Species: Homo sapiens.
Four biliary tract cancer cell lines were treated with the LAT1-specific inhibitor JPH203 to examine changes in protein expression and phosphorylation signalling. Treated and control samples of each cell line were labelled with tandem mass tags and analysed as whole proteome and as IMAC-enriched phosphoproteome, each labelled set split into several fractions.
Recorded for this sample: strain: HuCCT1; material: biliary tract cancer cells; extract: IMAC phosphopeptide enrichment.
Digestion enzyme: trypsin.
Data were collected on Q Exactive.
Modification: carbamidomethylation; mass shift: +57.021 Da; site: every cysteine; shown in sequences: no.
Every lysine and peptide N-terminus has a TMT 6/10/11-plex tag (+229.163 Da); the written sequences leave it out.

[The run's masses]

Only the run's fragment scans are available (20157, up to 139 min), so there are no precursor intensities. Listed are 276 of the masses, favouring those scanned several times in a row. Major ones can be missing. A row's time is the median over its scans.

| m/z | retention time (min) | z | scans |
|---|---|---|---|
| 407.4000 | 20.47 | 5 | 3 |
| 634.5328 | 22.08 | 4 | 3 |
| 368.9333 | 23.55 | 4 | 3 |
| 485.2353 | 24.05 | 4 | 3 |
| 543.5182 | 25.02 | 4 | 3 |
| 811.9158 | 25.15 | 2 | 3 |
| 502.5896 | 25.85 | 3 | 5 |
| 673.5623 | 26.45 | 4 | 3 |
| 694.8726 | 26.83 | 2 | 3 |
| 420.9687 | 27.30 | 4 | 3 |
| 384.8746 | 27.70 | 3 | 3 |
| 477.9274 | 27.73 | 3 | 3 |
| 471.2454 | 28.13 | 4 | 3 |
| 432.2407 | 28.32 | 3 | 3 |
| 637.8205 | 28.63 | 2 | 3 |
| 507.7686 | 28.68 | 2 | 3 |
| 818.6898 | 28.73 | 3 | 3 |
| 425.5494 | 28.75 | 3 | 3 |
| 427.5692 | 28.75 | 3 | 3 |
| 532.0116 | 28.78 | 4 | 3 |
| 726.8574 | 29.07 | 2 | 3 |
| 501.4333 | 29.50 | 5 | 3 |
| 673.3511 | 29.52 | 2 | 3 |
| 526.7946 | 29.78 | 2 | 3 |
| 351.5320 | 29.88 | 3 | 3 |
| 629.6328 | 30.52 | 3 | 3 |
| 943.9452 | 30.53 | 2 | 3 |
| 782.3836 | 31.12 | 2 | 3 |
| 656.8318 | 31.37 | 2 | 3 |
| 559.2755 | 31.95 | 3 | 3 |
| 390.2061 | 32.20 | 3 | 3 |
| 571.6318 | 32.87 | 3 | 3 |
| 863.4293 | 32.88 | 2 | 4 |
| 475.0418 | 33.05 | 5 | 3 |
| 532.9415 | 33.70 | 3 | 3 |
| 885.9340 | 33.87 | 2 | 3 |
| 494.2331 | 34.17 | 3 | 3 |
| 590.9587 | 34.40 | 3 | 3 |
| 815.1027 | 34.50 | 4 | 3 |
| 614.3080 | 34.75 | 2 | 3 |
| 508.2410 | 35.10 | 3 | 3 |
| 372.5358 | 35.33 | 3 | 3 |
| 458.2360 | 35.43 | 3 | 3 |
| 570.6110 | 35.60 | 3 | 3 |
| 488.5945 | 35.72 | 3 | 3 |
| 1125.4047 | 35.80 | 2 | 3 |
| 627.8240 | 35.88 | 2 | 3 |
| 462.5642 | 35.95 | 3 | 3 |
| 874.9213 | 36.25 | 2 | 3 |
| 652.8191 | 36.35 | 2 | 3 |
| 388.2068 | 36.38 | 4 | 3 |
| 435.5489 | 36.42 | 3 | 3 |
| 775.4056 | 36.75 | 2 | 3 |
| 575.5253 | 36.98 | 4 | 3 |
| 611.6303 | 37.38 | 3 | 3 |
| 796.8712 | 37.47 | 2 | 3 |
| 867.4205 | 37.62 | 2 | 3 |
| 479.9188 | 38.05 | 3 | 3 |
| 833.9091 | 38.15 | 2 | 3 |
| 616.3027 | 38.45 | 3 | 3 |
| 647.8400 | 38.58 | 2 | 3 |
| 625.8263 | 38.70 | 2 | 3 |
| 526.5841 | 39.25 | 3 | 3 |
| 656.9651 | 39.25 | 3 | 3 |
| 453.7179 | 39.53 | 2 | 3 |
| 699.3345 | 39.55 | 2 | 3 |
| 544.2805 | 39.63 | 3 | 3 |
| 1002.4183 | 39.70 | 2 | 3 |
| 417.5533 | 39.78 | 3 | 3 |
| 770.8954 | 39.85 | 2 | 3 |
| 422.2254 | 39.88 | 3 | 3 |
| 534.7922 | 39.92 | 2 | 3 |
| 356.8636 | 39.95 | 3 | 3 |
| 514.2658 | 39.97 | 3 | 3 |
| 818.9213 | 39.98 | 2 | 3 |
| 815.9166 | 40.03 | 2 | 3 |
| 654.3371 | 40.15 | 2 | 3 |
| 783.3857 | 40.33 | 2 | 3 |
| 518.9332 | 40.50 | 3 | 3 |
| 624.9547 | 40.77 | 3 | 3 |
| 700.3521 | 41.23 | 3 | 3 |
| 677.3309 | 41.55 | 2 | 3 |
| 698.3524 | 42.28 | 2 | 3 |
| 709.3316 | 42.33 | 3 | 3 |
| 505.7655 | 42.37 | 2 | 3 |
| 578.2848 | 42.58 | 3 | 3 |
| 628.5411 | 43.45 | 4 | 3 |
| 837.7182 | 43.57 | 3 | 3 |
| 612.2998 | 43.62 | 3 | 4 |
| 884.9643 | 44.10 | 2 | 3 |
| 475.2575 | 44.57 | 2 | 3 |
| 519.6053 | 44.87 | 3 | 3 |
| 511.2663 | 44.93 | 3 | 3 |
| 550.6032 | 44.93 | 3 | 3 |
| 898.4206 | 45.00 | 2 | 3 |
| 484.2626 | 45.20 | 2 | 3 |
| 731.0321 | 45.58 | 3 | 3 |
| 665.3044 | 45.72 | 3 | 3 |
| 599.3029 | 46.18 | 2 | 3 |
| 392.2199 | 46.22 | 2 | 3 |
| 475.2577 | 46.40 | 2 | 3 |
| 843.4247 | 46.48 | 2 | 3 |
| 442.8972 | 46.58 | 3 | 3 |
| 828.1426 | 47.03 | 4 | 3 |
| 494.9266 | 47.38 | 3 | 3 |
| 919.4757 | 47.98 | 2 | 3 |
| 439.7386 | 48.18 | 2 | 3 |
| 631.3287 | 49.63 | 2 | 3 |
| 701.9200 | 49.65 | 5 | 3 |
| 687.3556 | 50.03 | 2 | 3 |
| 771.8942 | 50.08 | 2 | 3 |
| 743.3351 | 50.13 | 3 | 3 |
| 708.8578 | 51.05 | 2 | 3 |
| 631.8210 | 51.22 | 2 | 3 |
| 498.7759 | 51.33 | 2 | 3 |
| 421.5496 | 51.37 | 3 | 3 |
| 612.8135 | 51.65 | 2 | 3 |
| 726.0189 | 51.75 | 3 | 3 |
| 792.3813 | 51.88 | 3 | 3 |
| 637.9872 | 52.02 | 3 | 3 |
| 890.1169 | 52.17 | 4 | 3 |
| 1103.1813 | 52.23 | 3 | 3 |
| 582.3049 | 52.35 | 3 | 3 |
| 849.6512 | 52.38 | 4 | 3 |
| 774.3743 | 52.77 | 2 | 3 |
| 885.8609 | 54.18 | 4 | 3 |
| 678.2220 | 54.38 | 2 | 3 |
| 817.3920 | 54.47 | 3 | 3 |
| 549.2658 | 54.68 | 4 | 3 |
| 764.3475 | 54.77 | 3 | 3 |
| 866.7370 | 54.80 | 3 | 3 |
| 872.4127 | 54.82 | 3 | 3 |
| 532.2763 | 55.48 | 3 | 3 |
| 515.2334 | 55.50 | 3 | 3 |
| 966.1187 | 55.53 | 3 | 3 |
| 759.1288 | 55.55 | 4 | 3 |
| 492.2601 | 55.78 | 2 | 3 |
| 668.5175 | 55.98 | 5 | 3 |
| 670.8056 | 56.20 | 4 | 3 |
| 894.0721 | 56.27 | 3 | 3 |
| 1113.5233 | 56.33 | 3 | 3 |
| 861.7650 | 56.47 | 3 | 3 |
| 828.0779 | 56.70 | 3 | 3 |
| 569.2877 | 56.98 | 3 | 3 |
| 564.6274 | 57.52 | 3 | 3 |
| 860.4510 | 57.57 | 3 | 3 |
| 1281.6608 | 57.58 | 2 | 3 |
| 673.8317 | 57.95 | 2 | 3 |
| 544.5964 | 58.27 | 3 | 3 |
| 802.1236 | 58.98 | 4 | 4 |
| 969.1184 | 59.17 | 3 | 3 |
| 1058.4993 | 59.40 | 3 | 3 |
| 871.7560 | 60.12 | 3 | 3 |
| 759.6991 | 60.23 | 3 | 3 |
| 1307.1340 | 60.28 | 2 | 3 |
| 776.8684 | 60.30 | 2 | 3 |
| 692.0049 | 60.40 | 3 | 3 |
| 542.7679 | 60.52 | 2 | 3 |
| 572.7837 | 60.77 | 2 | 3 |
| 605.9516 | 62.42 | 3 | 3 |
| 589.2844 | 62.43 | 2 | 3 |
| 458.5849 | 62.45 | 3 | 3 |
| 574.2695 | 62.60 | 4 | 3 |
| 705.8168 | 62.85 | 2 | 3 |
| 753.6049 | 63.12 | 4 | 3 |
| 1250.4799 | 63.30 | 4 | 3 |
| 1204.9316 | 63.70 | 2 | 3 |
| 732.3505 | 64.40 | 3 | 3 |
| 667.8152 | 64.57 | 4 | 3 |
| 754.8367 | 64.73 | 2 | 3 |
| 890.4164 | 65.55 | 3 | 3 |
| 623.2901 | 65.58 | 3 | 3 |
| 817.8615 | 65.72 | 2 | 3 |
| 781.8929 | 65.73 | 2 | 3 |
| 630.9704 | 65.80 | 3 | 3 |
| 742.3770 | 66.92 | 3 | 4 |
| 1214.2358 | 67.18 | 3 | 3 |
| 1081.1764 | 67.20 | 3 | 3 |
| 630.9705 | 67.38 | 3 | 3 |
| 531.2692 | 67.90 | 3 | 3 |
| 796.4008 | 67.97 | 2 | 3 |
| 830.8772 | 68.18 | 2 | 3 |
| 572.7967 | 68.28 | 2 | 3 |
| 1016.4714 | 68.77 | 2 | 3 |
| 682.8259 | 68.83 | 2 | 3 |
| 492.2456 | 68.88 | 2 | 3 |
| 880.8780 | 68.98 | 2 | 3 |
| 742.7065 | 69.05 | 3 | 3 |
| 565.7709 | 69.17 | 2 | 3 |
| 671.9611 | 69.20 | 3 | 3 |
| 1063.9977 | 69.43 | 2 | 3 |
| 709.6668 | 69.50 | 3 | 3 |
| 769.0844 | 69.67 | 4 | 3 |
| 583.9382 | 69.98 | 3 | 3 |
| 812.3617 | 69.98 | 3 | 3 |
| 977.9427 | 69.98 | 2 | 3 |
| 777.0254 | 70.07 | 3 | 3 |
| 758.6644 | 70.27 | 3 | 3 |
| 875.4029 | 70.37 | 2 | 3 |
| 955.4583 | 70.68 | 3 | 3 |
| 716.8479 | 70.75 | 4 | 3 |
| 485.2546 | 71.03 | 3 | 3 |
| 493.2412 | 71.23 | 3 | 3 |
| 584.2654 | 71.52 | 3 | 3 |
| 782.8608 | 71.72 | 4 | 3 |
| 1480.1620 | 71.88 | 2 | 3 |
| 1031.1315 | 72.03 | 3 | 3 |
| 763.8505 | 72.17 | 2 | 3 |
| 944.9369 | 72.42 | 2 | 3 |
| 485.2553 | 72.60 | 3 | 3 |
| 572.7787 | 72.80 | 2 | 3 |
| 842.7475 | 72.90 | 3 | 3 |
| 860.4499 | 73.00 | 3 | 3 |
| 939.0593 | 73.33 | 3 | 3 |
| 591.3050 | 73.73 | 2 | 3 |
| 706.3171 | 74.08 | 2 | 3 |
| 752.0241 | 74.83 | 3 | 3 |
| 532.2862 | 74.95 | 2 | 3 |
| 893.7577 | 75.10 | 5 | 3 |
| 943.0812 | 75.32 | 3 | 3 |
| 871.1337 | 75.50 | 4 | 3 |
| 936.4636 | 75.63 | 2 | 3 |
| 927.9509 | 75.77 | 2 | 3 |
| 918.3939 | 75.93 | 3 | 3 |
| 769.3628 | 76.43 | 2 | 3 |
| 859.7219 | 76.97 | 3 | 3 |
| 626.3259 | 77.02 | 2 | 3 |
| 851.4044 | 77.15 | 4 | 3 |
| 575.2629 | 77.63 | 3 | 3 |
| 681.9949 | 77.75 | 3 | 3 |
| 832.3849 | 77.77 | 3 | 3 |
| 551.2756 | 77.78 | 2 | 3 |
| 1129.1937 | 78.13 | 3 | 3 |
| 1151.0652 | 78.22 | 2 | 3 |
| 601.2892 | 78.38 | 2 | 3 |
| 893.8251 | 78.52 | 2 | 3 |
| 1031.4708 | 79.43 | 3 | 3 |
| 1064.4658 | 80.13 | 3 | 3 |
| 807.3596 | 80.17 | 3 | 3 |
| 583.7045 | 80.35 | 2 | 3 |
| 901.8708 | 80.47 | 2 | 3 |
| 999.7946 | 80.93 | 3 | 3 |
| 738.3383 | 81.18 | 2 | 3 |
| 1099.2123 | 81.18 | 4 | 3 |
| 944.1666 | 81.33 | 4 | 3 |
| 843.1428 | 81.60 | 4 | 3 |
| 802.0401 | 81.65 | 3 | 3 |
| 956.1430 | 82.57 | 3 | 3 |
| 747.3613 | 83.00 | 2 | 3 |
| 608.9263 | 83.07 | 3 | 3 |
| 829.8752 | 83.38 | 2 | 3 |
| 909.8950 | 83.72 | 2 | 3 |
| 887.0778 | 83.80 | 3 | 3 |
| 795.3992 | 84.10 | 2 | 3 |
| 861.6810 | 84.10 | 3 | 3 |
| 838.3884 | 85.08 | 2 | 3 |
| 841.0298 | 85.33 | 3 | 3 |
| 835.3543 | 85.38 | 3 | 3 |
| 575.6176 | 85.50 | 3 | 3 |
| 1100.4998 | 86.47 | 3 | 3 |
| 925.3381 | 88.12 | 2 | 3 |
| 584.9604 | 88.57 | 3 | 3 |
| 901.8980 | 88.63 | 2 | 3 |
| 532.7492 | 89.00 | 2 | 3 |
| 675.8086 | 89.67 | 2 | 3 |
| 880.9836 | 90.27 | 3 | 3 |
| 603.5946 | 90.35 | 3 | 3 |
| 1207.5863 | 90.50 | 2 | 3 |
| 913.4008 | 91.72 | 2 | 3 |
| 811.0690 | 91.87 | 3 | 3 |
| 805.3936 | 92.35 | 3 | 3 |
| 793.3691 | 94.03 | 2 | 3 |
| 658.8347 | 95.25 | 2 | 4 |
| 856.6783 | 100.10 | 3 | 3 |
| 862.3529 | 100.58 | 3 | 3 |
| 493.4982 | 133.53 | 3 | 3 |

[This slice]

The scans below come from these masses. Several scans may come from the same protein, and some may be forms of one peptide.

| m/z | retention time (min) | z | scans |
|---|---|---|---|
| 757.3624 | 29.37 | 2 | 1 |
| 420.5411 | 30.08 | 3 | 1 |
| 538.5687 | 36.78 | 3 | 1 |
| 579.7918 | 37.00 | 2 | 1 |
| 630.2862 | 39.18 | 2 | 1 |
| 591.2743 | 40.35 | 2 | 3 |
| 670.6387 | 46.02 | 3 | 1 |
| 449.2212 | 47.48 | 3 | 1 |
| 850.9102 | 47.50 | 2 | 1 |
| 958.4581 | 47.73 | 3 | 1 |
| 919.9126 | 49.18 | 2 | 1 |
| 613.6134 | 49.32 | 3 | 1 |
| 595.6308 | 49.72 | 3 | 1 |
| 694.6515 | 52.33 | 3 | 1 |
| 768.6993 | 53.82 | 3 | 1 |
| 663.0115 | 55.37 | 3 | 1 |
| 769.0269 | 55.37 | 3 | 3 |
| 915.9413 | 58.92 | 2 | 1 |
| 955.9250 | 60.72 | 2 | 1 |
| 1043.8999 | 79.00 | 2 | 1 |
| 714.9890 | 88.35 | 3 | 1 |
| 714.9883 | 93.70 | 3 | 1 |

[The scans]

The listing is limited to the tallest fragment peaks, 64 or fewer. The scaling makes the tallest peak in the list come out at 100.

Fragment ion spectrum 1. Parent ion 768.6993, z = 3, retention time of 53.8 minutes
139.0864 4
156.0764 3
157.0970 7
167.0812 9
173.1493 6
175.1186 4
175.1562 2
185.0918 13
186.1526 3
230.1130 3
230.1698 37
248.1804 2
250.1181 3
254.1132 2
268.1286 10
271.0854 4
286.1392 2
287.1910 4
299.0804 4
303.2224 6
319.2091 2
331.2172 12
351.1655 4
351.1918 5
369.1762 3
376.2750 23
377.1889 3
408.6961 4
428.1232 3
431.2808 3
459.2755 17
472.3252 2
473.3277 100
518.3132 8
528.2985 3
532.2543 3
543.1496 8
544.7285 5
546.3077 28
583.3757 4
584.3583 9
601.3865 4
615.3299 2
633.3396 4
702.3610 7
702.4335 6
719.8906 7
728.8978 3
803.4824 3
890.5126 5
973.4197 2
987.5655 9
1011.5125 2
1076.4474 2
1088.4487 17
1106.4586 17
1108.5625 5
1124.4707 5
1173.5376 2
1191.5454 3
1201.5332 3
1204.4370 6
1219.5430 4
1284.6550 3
Fragment annotation: 376.2750: y(1) +K; 473.3277: y(2) +P; 601.3865: y(3) +Q; 702.4335: y(4) +T; 803.4824: y(5) +T; 890.5126: y(6) +S; 987.5655: y(7) +P; 331.2172: b(1) +T; 459.2755: b(2) +Q; 546.3077: b(3) +S; 633.3396: b(4) +S; 1204.4370: b(8); 583.3757: y(3)-H2O; 584.3583: y(3)-NH3; 528.2985: b(3)-H2O; 615.3299: b(4)-H2O; 702.3610: b(5)-H3PO4; 1106.4586: b(8)-H3PO4; 1219.5430: b(9)-H3PO4; 303.2224: a(1); 431.2808: a(2); 518.3132: a(3); 157.0970: internal-PS-CO; 167.0812: internal-PS-H2O; 185.0918: internal-PS; 230.1130: internal-TQ; 268.1286: internal-PST-H2O; 286.1392: internal-PST; 230.1698: whole tag
Match: TQSSS(ph)CEDLPSTTQPK (fairly confident, 95%)

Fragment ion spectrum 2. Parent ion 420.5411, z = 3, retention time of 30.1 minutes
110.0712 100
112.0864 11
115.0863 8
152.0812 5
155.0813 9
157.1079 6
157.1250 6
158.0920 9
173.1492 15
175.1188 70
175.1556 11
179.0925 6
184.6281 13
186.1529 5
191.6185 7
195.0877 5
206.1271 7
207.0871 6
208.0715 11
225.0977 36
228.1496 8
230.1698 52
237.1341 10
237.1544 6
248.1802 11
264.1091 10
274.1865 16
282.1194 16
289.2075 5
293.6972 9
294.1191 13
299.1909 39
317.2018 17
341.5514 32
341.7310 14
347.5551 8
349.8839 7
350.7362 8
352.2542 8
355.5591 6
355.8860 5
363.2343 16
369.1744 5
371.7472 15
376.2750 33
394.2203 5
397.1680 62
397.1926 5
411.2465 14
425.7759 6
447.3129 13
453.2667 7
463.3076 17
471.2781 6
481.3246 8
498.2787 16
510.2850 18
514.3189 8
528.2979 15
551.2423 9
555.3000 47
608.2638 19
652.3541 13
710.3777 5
Fragment annotation: 175.1188: y(1) +R; 274.1865: y(2) +V; 411.2465: y(3) +H; 206.1271: y(3)(2+); 498.2787: y(4) +S; 555.3000: y(5) +G; 652.3541: y(6) +P; 397.1680: b(1) +S(ph); 551.2423: b(3) +PG; 608.2638: b(4) +G; 157.1079: y(1)-H2O; 158.0920: y(1)-NH3; 394.2203: y(3)-NH3; 453.2667: b(3)-H3PO4; 510.2850: b(4)-H3PO4; 369.1744: a(1); 155.0813: internal-PG; 207.0871: internal-SH-H2O; 225.0977: internal-SH; 237.1341: internal-HV; 264.1091: internal-GSH-H2O; 282.1194: internal-GSH; 110.0712: imm H; 112.0864: imm R-NH3; 230.1698: whole tag
Match: S(ph)PGGPGSHVR (confident, 99%)

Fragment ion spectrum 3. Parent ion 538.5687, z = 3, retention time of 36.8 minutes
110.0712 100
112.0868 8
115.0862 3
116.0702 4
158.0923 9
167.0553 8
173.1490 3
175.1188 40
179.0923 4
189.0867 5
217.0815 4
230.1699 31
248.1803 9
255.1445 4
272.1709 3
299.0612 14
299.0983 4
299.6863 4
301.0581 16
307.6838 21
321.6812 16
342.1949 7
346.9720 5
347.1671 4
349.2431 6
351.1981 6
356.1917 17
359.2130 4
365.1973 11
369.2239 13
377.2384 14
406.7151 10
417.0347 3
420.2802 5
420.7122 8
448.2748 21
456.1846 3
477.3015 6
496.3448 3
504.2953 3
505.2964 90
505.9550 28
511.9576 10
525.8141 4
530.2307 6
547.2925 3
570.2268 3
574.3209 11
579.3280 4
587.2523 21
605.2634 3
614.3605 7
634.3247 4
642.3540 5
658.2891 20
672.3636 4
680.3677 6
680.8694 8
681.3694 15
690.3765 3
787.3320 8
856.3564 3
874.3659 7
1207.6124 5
Fragment annotation: 175.1188: y(1) +R; 347.1671: y(3) +GD; 377.2384: b(1) +F; 448.2748: b(2) +A; 505.2964: b(3) +G; 642.3540: b(4) +H; 321.6812: b(4)(2+); 365.1973: b(5)(2+) +S; 158.0923: y(1)-NH3; 530.2307: y(6)-H3PO4; 587.2523: y(7)-H3PO4; 658.2891: y(8)-H3PO4; 787.3320: y(9)-H3PO4; 874.3659: y(10)-H3PO4; 356.1917: b(5)-H2O(2+); 420.7122: b(6)-H2O(2+); 349.2431: a(1); 420.2802: a(2); 477.3015: a(3); 614.3605: a(4); 189.0867: internal-SE-CO; 217.0815: internal-SE; 110.0712: imm H; 112.0868: imm R-NH3; 230.1699: whole tag
Match: FAGHSEAGGGS(ph)GDR (confident, 99%)

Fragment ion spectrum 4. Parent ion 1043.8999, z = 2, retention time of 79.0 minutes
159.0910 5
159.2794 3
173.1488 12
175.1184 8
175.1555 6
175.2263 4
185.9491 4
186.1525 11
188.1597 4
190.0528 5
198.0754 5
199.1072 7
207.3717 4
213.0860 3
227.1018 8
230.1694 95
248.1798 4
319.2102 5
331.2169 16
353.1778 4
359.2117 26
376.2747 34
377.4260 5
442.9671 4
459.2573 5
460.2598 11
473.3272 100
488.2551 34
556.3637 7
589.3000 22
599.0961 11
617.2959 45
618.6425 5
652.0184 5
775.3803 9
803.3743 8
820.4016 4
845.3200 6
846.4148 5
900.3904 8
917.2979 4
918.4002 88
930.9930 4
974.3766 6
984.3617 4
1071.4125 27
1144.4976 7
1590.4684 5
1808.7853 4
Fragment annotation: none made
Match: unknown

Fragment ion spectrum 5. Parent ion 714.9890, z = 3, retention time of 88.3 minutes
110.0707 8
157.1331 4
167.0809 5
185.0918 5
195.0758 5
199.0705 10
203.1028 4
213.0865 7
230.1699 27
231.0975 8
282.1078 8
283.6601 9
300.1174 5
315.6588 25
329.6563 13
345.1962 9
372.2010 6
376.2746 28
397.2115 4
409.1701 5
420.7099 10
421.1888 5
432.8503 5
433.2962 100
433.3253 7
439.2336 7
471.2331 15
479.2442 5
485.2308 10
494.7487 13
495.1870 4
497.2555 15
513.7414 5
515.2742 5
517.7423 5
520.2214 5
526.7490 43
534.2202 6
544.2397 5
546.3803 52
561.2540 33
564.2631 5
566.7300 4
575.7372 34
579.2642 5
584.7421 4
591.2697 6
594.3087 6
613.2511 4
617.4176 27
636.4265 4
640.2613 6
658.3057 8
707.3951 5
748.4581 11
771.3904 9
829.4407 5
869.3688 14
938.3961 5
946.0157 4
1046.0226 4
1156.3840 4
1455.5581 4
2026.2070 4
Fragment annotation: 376.2746: y(1) +K; 433.2962: y(2) +G; 546.3803: y(3) +L; 617.4176: y(4) +A; 748.4581: y(5) +M; 345.1962: b(1) +D; 869.3688: b(5); 561.2540: b(3)-H3PO4; 658.3057: b(4)-H3PO4; 771.3904: b(5)-H3PO4; 938.3961: b(6)-H3PO4; 203.1028: internal-ET-CO; 213.0865: internal-ET-H2O; 231.0975: internal-ET; 230.1699: whole tag
Match: DM(ox)S(ph)PLS(ph)ETEMALGK (fairly confident, 90%); DM(ox)S(ph)PLSET(ph)EMALGK (doubtful, 10%)
The site of the modification is ambiguous.

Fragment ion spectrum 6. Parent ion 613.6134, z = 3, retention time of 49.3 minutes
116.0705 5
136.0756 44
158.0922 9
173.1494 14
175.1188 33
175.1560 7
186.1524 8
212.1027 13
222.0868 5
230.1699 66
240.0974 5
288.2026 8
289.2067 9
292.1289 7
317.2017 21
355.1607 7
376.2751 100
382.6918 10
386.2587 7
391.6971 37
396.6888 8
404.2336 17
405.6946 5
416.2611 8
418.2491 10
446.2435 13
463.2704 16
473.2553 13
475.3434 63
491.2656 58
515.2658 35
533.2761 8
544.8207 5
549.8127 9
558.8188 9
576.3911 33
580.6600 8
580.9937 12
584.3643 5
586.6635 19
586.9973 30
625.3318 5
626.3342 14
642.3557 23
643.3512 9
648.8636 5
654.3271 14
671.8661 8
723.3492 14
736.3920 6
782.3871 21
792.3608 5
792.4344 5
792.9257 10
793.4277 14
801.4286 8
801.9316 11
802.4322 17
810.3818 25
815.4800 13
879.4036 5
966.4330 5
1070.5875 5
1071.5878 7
Fragment annotation: 376.2751: y(1) +K; 475.3434: y(2) +V; 576.3911: y(3) +T; 317.2017: b(1) +S; 404.2336: b(2) +S; 491.2656: b(3) +S; 654.3271: b(4) +Y; 473.2553: b(3)-H2O; 723.3492: b(5)-H3PO4; 810.3818: b(6)-H3PO4; 289.2067: a(1); 463.2704: a(3); 626.3342: a(4); 136.0756: imm Y; 230.1699: whole tag
Match: SSSYS(ph)SSS(ph)TTVK (doubtful, 35%); SSSYS(ph)SS(ph)STTVK (doubtful, 25%); SSSYS(ph)SSST(ph)TVK (doubtful, 15%); SSSYSS(ph)SS(ph)TTVK (doubtful, 10%)
The site of the modification is ambiguous.

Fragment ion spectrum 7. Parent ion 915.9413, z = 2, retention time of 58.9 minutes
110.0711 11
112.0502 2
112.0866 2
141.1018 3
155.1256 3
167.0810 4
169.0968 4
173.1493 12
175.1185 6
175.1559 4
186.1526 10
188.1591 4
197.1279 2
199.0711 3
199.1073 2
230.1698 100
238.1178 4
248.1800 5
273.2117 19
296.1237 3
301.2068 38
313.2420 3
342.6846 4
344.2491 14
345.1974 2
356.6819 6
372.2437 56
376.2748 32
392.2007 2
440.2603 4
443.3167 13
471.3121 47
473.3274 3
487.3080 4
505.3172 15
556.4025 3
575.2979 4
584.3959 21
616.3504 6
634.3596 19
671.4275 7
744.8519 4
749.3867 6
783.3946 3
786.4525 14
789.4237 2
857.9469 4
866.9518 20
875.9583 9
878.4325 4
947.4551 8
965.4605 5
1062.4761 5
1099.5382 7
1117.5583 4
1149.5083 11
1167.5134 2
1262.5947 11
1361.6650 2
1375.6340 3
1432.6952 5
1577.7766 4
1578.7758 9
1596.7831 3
Fragment annotation: 376.2748: y(1) +K; 505.3172: y(2) +E; 634.3596: y(3) +E; 749.3867: y(4) +D; 878.4325: y(5) +E; 301.2068: b(1) +A; 372.2437: b(2) +A; 471.3121: b(3) +V; 584.3959: b(4) +L; 671.4275: b(5) +S; 786.4525: b(6) +D; 487.3080: y(2)-H2O; 616.3504: y(3)-H2O; 947.4551: y(6)-H3PO4; 1062.4761: y(7)-H3PO4; 1149.5083: y(8)-H3PO4; 1262.5947: y(9)-H3PO4; 1361.6650: y(10)-H3PO4; 1432.6952: y(11)-H3PO4; 1099.5382: b(9)-H3PO4; 273.2117: a(1); 344.2491: a(2); 443.3167: a(3); 556.4025: a(4); 866.9518: parent-H3PO4(2+); 230.1698: whole tag
Match: AAVLSDS(ph)EDEEK (confident, 99%)

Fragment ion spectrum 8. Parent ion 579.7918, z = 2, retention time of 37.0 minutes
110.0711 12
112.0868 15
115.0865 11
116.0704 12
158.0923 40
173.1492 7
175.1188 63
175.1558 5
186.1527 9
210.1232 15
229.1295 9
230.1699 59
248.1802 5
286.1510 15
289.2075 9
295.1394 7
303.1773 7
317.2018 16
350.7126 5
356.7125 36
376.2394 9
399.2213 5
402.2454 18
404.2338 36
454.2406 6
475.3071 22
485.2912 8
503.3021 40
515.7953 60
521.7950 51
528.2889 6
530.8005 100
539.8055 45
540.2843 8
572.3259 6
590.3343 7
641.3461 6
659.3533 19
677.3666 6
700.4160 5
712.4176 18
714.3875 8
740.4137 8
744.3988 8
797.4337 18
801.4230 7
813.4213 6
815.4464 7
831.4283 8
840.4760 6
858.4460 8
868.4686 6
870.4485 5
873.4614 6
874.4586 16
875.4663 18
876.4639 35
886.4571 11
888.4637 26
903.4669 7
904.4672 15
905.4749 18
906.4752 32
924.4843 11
Fragment annotation: 175.1188: y(1) +R; 303.1773: y(3) +GA; 402.2454: y(4) +V; 317.2018: b(1) +S; 404.2338: b(2) +S; 503.3021: b(3) +V; 590.3343: b(4) +S; 158.0923: y(1)-NH3; 229.1295: y(2)-NH3; 286.1510: y(3)-NH3; 744.3988: y(8)-H3PO4; 485.2912: b(3)-H2O; 572.3259: b(4)-H2O; 659.3533: b(5)-H3PO4; 815.4464: b(7)-H3PO4; 289.2075: a(1); 376.2394: a(2); 475.3071: a(3); 530.8005: parent-H3PO4(2+); 112.0868: imm R-NH3; 230.1699: whole tag
Match: SSVSS(ph)VGAR (fairly confident, 95%)

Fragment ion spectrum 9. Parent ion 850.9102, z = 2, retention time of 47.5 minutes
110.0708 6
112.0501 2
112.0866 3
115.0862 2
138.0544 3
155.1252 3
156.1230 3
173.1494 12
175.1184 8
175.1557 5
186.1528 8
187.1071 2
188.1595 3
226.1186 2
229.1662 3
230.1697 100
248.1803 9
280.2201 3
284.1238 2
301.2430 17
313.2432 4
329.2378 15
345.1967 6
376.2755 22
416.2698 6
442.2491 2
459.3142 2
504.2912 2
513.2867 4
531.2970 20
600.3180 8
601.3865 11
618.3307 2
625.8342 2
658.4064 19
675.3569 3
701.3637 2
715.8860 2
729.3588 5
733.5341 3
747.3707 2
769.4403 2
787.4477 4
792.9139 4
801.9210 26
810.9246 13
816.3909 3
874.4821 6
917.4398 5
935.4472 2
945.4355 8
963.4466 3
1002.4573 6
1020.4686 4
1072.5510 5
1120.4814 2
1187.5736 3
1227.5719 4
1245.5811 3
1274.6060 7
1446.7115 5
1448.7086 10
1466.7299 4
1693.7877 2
Fragment annotation: 376.2755: y(1) +K; 601.3865: y(3) +PQ; 658.4064: y(4) +G; 787.4477: y(5) +E; 329.2378: b(1) +V; 416.2698: b(2) +S; 531.2970: b(3) +D; 618.3307: b(4) +S; 747.3707: b(5) +E; 769.4403: y(5)-H2O; 1072.5510: y(8)-H3PO4; 1187.5736: y(9)-H3PO4; 1274.6060: y(10)-H3PO4; 513.2867: b(3)-H2O; 600.3180: b(4)-H2O; 729.3588: b(5)-H2O; 816.3909: b(6)-H3PO4; 945.4355: b(7)-H3PO4; 1002.4573: b(8)-H3PO4; 1227.5719: b(10)-H3PO4; 301.2430: a(1); 801.9210: parent-H3PO4(2+); 226.1186: internal-PQ; 284.1238: internal-EGP; 230.1697: whole tag
Match: VSDSES(ph)EGPQK (leaning, 80%); VSDS(ph)ESEGPQK (doubtful, 20%)
The site of the modification is ambiguous.

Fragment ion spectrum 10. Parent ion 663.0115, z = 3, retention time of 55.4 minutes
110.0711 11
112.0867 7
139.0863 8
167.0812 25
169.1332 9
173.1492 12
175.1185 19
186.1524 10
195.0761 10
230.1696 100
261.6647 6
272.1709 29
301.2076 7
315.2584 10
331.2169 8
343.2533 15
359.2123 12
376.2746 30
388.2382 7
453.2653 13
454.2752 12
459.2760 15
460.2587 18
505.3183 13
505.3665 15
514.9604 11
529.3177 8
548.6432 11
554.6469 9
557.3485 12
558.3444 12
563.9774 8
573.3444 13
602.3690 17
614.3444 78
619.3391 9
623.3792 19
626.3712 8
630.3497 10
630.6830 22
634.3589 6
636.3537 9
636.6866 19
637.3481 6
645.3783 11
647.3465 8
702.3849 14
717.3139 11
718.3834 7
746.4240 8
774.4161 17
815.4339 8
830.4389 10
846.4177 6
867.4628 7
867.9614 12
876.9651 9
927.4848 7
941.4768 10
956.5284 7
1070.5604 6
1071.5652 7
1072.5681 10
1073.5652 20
Fragment annotation: 359.2123: b(1) +E; 460.2587: b(2) +T; 573.3444: b(3) +I; 702.3849: b(4) +E; 830.4389: b(5) +Q; 941.4768: b(11)(2+); 331.2169: a(1); 630.3497: parent-H3PO4(3+); 112.0867: imm R-NH3; 230.1696: whole tag
Match: ETIEQEKRS(ph)EIS (leaning, 75%); ETIEQEKRSEIS(ph) (doubtful, 10%)
The site of the modification is ambiguous.

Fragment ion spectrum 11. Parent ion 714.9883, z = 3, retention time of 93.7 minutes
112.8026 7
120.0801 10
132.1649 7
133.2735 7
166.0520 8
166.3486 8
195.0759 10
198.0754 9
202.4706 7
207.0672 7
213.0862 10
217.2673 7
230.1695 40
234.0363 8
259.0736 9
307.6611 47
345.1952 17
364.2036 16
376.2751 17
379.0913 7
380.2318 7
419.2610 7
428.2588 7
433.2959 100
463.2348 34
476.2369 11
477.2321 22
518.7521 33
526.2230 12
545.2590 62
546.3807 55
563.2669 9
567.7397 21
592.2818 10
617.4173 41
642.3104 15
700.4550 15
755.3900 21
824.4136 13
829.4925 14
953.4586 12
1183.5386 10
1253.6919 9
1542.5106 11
The same precursor as scan 5, but 5 min later. A modification may sit on another residue here, which would move the fragments between the two sites. Recurring here: that scan's b(1), y(1), y(2), y(3) and y(4).
Fragment annotation: 376.2751: y(1) +K; 433.2959: y(2) +G; 546.3807: y(3) +L; 617.4173: y(4) +A; 345.1952: b(1) +D; 476.2369: b(2) +M; 700.4550: y(5)-CH4SO; 829.4925: y(6)-CH4SO; 545.2590: b(3)-H3PO4; 642.3104: b(4)-H3PO4; 755.3900: b(5)-H3PO4; 230.1695: whole tag
Match: DMS(ph)PLS(ph)ETEM(ox)ALGK (leaning, 80%); DMS(ph)PLSET(ph)EM(ox)ALGK (doubtful, 15%)
The site of the modification is ambiguous.

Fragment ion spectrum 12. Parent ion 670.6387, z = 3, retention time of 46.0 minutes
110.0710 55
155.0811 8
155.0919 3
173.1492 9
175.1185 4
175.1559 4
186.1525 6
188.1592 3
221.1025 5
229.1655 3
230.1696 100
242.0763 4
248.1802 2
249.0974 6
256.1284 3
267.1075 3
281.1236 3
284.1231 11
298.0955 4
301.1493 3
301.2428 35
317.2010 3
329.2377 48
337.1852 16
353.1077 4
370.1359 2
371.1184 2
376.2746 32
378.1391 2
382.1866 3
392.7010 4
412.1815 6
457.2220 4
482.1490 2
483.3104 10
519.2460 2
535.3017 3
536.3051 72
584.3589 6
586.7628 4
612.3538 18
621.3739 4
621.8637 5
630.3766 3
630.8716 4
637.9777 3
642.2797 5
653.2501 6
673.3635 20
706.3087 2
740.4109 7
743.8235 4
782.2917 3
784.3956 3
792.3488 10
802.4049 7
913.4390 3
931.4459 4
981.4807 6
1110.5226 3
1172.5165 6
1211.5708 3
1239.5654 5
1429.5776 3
Fragment annotation: 376.2746: y(1) +K; 536.3051: y(2) +C; 673.3635: y(3) +H; 337.1852: y(3)(2+); 802.4049: y(4) +E; 931.4459: y(5) +E; 329.2377: b(1) +V; 483.3104: b(3) +PG; 612.3538: b(4) +E; 740.4109: b(5) +Q; 784.3956: y(4)-H2O; 392.7010: y(4)-H2O(2+); 913.4390: y(5)-H2O; 457.2220: y(5)-H2O(2+); 1172.5165: y(8)-H3PO4; 586.7628: y(8)-H3PO4(2+); 743.8235: y(11)-H3PO4(2+); 792.3488: y(12)-H3PO4(2+); 981.4807: b(8)-H3PO4; 1110.5226: b(9)-H3PO4; 1239.5654: b(10)-H3PO4; 301.2428: a(1); 584.3589: a(4); 637.9777: parent-H3PO4(3+); 155.0811: internal-PG; 249.0974: internal-EH-H2O; 267.1075: internal-EH; 284.1231: internal-PGE; 298.0955: internal-HC; 412.1815: internal-PGEQ; 110.0710: imm H; 230.1696: whole tag
Match: VPGEQGS(ph)DEEHCK (confident, 99%)

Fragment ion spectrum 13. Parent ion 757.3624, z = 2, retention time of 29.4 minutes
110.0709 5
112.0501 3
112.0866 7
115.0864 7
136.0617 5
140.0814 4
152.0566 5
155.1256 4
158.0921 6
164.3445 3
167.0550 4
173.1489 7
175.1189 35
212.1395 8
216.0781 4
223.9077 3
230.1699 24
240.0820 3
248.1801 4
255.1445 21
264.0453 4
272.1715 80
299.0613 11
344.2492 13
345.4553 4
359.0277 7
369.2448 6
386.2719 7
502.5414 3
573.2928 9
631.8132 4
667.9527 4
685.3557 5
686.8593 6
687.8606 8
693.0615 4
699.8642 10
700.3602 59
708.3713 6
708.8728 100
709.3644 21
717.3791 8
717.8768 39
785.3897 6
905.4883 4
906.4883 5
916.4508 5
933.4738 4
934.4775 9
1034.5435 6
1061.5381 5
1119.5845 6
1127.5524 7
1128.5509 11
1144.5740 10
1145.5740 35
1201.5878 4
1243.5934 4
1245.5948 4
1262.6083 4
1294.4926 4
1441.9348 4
Fragment annotation: 175.1189: y(1) +R; 272.1715: y(2) +P; 386.2719: b(1) +R; 933.4738: b(7); 1061.5381: b(8) +Q; 158.0921: y(1)-NH3; 255.1445: y(2)-NH3; 785.3897: y(8)-H3PO4; 916.4508: b(7)-NH3; 1144.5740: b(9)-H3PO4; 905.4883: a(7); 708.3713: parent-H3PO4(2+); 112.0866: imm R-NH3; 230.1699: whole tag; 906.4883: a(7) 13C
Match: RMNSTGGQT(ph)PR (confident, 99%)

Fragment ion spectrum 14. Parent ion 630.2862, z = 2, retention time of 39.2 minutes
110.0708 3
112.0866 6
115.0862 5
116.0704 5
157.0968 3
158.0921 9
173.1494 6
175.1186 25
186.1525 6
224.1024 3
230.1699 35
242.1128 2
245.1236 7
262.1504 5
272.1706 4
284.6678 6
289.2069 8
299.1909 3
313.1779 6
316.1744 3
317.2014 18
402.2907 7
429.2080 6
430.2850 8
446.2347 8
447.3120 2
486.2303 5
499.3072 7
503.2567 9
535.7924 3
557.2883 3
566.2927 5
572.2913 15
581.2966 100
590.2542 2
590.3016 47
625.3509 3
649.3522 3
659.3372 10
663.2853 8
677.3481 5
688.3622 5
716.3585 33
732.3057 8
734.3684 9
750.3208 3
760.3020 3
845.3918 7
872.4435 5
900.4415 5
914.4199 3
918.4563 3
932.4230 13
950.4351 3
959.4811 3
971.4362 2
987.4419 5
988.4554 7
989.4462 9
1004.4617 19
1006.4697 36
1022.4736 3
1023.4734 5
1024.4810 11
Fragment annotation: 175.1186: y(1) +R; 262.1504: y(2) +S; 446.2347: y(4) +PS; 503.2567: y(5) +G; 663.2853: y(6) +C; 317.2014: b(1) +S; 430.2850: b(2) +I; 158.0921: y(1)-NH3; 245.1236: y(2)-NH3; 429.2080: y(4)-NH3; 486.2303: y(5)-NH3; 732.3057: y(7)-H3PO4; 845.3918: y(8)-H3PO4; 499.3072: b(3)-H3PO4; 659.3372: b(4)-H3PO4; 716.3585: b(5)-H3PO4; 900.4415: b(7)-H3PO4; 289.2069: a(1); 402.2907: a(2); 581.2966: parent-H3PO4(2+); 224.1024: internal-GPS-H2O; 242.1128: internal-GPS; 112.0866: imm R-NH3; 230.1699: whole tag
Match: SIS(ph)CGPSSR (confident, 99%)

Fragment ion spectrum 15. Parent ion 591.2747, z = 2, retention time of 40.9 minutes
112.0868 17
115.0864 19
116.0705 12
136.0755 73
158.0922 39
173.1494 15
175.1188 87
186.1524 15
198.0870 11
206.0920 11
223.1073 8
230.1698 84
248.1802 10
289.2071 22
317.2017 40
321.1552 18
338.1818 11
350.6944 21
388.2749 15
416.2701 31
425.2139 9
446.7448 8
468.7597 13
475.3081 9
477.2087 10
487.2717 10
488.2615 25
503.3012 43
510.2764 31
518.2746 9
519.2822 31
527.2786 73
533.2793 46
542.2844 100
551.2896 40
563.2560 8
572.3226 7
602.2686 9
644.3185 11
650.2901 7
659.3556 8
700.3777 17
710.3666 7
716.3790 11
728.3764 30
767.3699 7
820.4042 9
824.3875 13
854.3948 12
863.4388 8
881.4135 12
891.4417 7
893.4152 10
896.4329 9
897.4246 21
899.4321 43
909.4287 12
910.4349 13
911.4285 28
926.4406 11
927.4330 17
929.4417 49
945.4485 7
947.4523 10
Fragment annotation: 175.1188: y(1) +R; 338.1818: y(2) +Y; 425.2139: y(3) +S; 317.2017: b(1) +S; 416.2701: b(2) +V; 503.3012: b(3) +S; 158.0922: y(1)-NH3; 321.1552: y(2)-NH3; 767.3699: y(7)-H3PO4; 572.3226: b(4)-H2O; 659.3556: b(5)-H3PO4; 289.2071: a(1); 388.2749: a(2); 475.3081: a(3); 542.2844: parent-H3PO4(2+); 112.0868: imm R-NH3; 136.0755: imm Y; 230.1698: whole tag
Match: SVSSS(ph)SYR (tentative, 45%); SVSS(ph)SSYR (tentative, 45%); SVS(ph)SSSYR (doubtful, 5%)
The site of the modification is ambiguous.

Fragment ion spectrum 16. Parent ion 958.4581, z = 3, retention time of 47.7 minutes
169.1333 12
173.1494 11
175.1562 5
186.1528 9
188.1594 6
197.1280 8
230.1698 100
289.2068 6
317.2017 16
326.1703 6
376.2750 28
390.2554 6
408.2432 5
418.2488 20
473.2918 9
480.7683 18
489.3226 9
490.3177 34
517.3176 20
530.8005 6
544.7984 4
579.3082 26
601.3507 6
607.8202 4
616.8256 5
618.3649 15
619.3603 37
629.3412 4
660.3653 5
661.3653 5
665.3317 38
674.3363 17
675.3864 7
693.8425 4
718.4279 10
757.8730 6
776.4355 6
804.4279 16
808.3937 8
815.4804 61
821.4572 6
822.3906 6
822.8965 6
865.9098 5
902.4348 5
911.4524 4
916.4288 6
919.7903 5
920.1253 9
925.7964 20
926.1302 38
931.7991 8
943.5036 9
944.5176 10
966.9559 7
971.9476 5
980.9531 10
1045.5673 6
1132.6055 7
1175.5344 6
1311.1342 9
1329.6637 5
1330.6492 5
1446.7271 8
Fragment annotation: 376.2750: y(1) +K; 490.3177: y(2) +N; 619.3603: y(3) +E; 718.4279: y(4) +V; 815.4804: y(5) +P; 408.2432: y(5)(2+); 944.5176: y(6) +E; 1045.5673: y(7) +T; 1132.6055: y(8) +S; 1446.7271: y(11) +GQE; 317.2017: b(1) +S; 418.2488: b(2) +T; 517.3176: b(3) +V; 618.3649: b(4) +T; 675.3864: b(5) +G; 804.4279: b(6) +E; 480.7683: b(7)(2+) +R; 544.7984: b(8)(2+) +Q; 473.2918: y(2)-NH3; 601.3507: y(3)-H2O; 943.5036: b(7)-NH3; 579.3082: b(9)-H3PO4(2+); 607.8202: b(10)-H3PO4(2+); 1329.6637: b(11)-H3PO4; 665.3317: b(11)-H3PO4(2+); 693.8425: b(12)-H3PO4(2+); 757.8730: b(13)-H3PO4(2+); 822.3906: b(14)-H3PO4(2+); 865.9098: b(15)-H3PO4(2+); 916.4288: b(16)-H3PO4(2+); 980.9531: b(17)-H3PO4(2+); 289.2068: a(1); 390.2554: a(2); 489.3226: a(3); 776.4355: a(6); 925.7964: parent-H3PO4(3+); 169.1333: internal-PV-CO; 197.1280: internal-PV; 326.1703: internal-EPV; 230.1698: whole tag; 822.8965: b(14)-H3PO4(2+) 13C; 926.1302: parent-H3PO4(3+) 13C
Match: STVTGERQS(ph)GDGQESTEPVENK (confident, 99%)

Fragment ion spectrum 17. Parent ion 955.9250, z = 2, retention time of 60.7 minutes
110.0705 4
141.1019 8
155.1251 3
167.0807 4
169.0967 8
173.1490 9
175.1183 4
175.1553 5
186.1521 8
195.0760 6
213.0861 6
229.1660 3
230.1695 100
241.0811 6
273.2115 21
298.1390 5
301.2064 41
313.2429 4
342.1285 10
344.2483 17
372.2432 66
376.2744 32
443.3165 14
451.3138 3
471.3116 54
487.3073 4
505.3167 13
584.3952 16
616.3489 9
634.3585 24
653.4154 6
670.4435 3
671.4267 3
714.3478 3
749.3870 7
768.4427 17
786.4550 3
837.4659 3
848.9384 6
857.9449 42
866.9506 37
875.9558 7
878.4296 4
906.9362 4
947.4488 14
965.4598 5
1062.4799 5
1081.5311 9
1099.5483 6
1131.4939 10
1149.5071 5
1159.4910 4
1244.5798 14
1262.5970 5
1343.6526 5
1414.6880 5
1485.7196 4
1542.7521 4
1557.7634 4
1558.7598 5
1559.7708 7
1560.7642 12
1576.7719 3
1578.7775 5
Compared with scan 7, this peptide measures about 79.97 Da heavier. The peaks in common include that scan's b(2), b(3), b(4), y(1), y(2), y(3), y(4) and y(5).
Fragment annotation: 376.2744: y(1) +K; 505.3167: y(2) +E; 634.3585: y(3) +E; 749.3870: y(4) +D; 878.4296: y(5) +E; 301.2064: b(1) +A; 372.2432: b(2) +A; 471.3116: b(3) +V; 584.3952: b(4) +L; 487.3073: y(2)-H2O; 616.3489: y(3)-H2O; 947.4488: y(6)-H3PO4; 1062.4799: y(7)-H3PO4; 653.4154: b(5)-H3PO4; 768.4427: b(6)-H3PO4; 273.2115: a(1); 344.2483: a(2); 443.3165: a(3); 906.9362: parent-H3PO4(2+); 230.1695: whole tag
Match: AAVLS(ph)DS(ph)EDEEK (confident, 99%)

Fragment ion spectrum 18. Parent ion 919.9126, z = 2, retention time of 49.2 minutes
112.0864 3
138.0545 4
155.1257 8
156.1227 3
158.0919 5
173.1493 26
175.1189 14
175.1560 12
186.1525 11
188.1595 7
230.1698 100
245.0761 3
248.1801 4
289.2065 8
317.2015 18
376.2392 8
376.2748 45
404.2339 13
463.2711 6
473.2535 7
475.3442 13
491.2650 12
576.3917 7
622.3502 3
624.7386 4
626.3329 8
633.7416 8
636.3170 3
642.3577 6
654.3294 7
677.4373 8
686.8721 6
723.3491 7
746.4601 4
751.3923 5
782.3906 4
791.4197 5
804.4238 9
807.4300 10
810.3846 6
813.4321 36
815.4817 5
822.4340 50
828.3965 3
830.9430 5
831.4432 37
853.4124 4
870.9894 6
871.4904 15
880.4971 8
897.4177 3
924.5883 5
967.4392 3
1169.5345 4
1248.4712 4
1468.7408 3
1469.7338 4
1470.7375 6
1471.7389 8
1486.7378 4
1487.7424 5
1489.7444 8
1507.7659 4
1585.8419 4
Fragment annotation: 376.2748: y(1) +K; 475.3442: y(2) +V; 576.3917: y(3) +T; 677.4373: y(4) +T; 317.2015: b(1) +S; 404.2339: b(2) +S; 491.2650: b(3) +S; 654.3294: b(4) +Y; 828.3965: b(6) +SS; 746.4601: y(5)-H3PO4; 473.2535: b(3)-H2O; 636.3170: b(4)-H2O; 723.3491: b(5)-H2O; 810.3846: b(6)-H2O; 897.4177: b(7)-H3PO4; 289.2065: a(1); 376.2392: a(2); 463.2711: a(3); 626.3329: a(4); 230.1698: whole tag
Match: SSSYSSS(ph)S(ph)TTVK (tentative, 45%); SSSYS(ph)SSS(ph)TTVK (doubtful, 35%); SSSYSS(ph)SS(ph)TTVK (doubtful, 10%)
The site of the modification is ambiguous.

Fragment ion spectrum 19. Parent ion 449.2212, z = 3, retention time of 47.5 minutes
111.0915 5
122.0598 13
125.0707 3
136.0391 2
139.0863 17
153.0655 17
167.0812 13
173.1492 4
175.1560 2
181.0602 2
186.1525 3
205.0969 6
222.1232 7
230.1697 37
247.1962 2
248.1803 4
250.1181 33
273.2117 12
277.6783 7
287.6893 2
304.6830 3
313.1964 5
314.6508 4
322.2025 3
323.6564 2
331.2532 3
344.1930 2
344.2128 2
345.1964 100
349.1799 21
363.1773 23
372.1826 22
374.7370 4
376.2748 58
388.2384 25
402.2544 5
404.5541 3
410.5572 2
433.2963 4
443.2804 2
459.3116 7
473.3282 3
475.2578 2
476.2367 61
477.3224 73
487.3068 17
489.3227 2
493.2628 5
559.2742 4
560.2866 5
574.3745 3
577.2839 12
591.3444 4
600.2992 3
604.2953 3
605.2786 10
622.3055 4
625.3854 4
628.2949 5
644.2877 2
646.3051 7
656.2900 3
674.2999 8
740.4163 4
Fragment annotation: 376.2748: y(1) +K; 477.3224: y(2) +T; 574.3745: y(3) +P; 287.6893: y(3)(2+); 345.1964: b(1) +D; 476.2367: b(2) +M; 605.2786: b(3) +E; 459.3116: y(2)-H2O; 322.2025: y(4)-H3PO4(2+); 674.2999: b(4)-H3PO4; 577.2839: a(3); 230.1697: whole tag
Match: DMES(ph)PTK (confident, 99%)

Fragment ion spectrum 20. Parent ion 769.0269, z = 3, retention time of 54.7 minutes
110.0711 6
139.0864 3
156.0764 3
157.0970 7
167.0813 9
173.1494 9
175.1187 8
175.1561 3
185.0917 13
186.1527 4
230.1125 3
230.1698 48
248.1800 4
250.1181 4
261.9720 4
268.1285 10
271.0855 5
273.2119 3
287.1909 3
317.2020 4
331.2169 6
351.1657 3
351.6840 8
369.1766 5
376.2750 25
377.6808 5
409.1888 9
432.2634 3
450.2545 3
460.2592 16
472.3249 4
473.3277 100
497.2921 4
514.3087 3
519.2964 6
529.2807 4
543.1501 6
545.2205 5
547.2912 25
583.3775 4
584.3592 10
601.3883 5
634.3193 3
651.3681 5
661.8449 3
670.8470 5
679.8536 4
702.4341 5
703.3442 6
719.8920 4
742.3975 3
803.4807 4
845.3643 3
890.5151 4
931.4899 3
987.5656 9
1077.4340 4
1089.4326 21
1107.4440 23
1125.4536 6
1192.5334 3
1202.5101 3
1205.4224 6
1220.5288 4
Relative to scan 1, this peptide measures about 0.98 Da heavier. The peaks in common include that scan's b(1), y(1), y(2), y(3), y(4), y(5), y(6) and y(7). Shifted by that mass: scan 1's b(2) to 460.2592, b(8) to 1205.4224.
Fragment annotation: 376.2750: y(1) +K; 473.3277: y(2) +P; 601.3883: y(3) +Q; 702.4341: y(4) +T; 803.4807: y(5) +T; 890.5151: y(6) +S; 987.5656: y(7) +P; 331.2169: b(1) +T; 460.2592: b(2) +Q(deam); 1205.4224: b(8); 583.3775: y(3)-H2O; 584.3592: y(3)-NH3; 529.2807: b(3)-H3PO4; 703.3442: b(5)-H3PO4; 1107.4440: b(8)-H3PO4; 1220.5288: b(9)-H3PO4; 432.2634: a(2); 157.0970: internal-PS-CO; 167.0813: internal-PS-H2O; 185.0917: internal-PS; 230.1125: internal-TQ; 230.1698: whole tag
Match: TQ(deam)S(ph)SSCEDLPSTTQPK (fairly confident, 90%)

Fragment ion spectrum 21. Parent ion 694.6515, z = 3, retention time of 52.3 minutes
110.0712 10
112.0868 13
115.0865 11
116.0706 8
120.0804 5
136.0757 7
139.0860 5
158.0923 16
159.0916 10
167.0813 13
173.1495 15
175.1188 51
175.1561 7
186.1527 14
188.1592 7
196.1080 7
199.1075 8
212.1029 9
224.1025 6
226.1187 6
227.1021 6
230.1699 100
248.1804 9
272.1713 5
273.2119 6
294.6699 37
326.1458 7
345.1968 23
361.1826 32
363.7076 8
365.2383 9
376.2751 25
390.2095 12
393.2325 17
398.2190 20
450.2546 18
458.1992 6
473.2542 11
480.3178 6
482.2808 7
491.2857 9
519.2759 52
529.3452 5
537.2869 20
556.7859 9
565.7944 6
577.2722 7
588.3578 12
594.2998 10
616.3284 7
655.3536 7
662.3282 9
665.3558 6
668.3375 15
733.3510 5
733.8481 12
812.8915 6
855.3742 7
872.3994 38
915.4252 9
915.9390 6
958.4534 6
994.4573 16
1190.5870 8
Fragment annotation: 175.1188: y(1) +R; 361.1826: y(3) +GE; 872.3994: y(7); 733.3510: y(12)(2+); 393.2325: b(1) +Y; 450.2546: b(2) +G; 158.0923: y(1)-NH3; 458.1992: y(4)-NH3; 855.3742: y(7)-NH3; 519.2759: b(3)-H3PO4; 616.3284: b(4)-H3PO4; 556.7859: b(8)-H3PO4(2+); 365.2383: a(1); 594.2998: internal-PPQRD; 112.0868: imm R-NH3; 136.0757: imm Y; 159.0916: imm W; 230.1699: whole tag
Match: YGS(ph)PPQRDPNWNGER (confident, 99%)

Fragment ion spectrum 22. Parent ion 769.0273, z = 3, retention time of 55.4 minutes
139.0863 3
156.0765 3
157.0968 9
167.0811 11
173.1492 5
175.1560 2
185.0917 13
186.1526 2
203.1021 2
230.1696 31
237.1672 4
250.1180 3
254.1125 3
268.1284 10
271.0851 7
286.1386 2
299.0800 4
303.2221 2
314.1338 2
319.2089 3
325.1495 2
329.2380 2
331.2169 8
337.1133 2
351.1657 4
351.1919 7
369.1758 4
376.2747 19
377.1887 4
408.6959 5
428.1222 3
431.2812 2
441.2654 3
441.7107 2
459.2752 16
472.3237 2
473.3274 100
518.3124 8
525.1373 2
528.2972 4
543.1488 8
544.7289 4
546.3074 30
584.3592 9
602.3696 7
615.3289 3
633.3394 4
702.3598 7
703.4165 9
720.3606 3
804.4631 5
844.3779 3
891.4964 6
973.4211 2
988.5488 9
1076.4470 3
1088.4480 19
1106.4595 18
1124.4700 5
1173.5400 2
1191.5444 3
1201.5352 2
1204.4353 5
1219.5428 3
Same precursor as scan 20. A modification may sit on another residue here, which would move the fragments between the two sites. The peaks in common include scan 20's b(1), y(1) and y(2).
Fragment annotation: 376.2747: y(1) +K; 473.3274: y(2) +P; 237.1672: y(2)(2+); 602.3696: y(3) +Q(deam); 703.4165: y(4) +T; 804.4631: y(5) +T; 331.2169: b(1) +T; 459.2752: b(2) +Q; 546.3074: b(3) +S; 633.3394: b(4) +S; 1124.4700: b(8); 584.3592: y(3)-H2O; 441.2654: b(2)-H2O; 528.2972: b(3)-H2O; 615.3289: b(4)-H2O; 702.3598: b(5)-H2O; 1106.4595: b(8)-H2O; 1219.5428: b(9)-H2O; 303.2221: a(1); 431.2812: a(2); 518.3124: a(3); 185.0917: internal-TT-H2O; 203.1021: internal-TT; 230.1696: whole tag
Match: TQSSSCEDLPS(ph)TTQ(deam)PK (fairly confident, 90%)

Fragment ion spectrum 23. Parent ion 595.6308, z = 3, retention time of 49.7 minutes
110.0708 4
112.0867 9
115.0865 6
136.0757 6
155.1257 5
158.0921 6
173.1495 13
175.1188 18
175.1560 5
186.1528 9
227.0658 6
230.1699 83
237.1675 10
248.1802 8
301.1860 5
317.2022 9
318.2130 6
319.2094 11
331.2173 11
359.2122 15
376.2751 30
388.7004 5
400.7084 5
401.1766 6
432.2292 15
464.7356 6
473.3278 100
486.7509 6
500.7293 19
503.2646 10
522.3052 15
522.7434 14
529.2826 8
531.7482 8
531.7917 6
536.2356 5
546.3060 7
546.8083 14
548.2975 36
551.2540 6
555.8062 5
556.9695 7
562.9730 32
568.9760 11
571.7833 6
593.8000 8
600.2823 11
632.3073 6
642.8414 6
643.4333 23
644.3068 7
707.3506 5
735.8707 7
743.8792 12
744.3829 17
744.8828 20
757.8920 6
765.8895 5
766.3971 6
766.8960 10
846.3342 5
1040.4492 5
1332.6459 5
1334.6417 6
Fragment annotation: 376.2751: y(1) +K; 473.3278: y(2) +P; 237.1675: y(2)(2+); 643.4333: y(4) +GL; 522.3052: y(7)(2+) +RED; 359.2122: b(1) +E; 529.2826: b(3)-H3PO4; 644.3068: b(4)-H3PO4; 400.7084: b(5)-H3PO4(2+); 522.7434: b(7)-H3PO4(2+); 551.2540: b(8)-H3PO4(2+); 331.2173: a(1); 562.9730: parent-H3PO4(3+); 401.1766: internal-DRE; 112.0867: imm R-NH3; 230.1699: whole tag
Match: ETS(ph)DREDGLPK (tentative, 60%); ET(ph)SDREDGLPK (tentative, 40%)
The site of the modification is ambiguous.

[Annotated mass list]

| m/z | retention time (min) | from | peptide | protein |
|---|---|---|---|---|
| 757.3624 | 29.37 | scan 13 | RMNSTGGQT(ph)PR | IWS1 |
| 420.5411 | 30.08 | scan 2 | S(ph)PGGPGSHVR | TRIM3 |
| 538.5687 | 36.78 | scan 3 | FAGHSEAGGGS(ph)GDR | PAK4 |
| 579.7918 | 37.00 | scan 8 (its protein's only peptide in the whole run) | SSVSS(ph)VGAR | FRMD8P1 (or a close relative) (rests on one peptide) |
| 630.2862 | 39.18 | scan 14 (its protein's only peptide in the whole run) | SIS(ph)CGPSSR | PDE4DIP (or a close relative) (rests on one peptide) |
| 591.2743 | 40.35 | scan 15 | SVSSS(ph)SYR (site uncertain) | VIM |
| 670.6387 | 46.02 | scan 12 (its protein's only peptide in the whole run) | VPGEQGS(ph)DEEHCK | TIMELESS (rests on one peptide) |
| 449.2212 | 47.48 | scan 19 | DMES(ph)PTK | MAP4 |
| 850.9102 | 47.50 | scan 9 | VSDSES(ph)EGPQK (site uncertain) | IWS1 |
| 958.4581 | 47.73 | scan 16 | STVTGERQS(ph)GDGQESTEPVENK | CASC3 |
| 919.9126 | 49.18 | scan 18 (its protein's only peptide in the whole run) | SSSYSSS(ph)S(ph)TTVK (site uncertain) | F2RL1 (rests on one peptide) |
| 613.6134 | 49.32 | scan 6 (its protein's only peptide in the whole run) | SSSYS(ph)SSS(ph)TTVK (only a guess) | F2RL1, if the peptide is right (rests on one peptide) |
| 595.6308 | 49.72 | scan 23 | ETS(ph)DREDGLPK (site uncertain) | IWS1 |
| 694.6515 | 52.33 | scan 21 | YGS(ph)PPQRDPNWNGER | CASC3 |
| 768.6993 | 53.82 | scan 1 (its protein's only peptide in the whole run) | TQSSS(ph)CEDLPSTTQPK | CASK (rests on one peptide) |
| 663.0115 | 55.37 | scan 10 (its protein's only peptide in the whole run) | ETIEQEKRS(ph)EIS (site uncertain) | TMSB10 (rests on one peptide) |
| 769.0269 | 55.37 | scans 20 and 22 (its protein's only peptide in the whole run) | TQ(deam)S(ph)SSCEDLPSTTQPK | CASK (rests on one peptide) |
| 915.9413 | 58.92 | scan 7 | AAVLSDS(ph)EDEEK | IWS1 |
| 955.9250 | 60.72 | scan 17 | AAVLS(ph)DS(ph)EDEEK | IWS1 |
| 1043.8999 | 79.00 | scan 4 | no label | - |
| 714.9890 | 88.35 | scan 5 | DM(ox)S(ph)PLS(ph)ETEMALGK (site uncertain) | MAP4 |
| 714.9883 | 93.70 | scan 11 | DMS(ph)PLS(ph)ETEM(ox)ALGK (site uncertain) | MAP4 |

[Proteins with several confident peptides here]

- Scans 5, 11 and 19: 2 peptides of Microtubule-associated protein 4 (MAP4, P27816). These scans cover residues 277-283 and 505-518 of its 1152 residues.
- Scans 7, 9, 13, 17 and 23: 4 peptides of Protein IWS1 homolog (IWS1, Q96ST2). These scans cover residues 52-62, 299-309, 394-405 and 717-727 of its 819 residues.
- Scans 16 and 21: 2 peptides of Protein CASC3 (CASC3, O15234). These scans cover residues 140-161 and 263-277 of its 703 residues.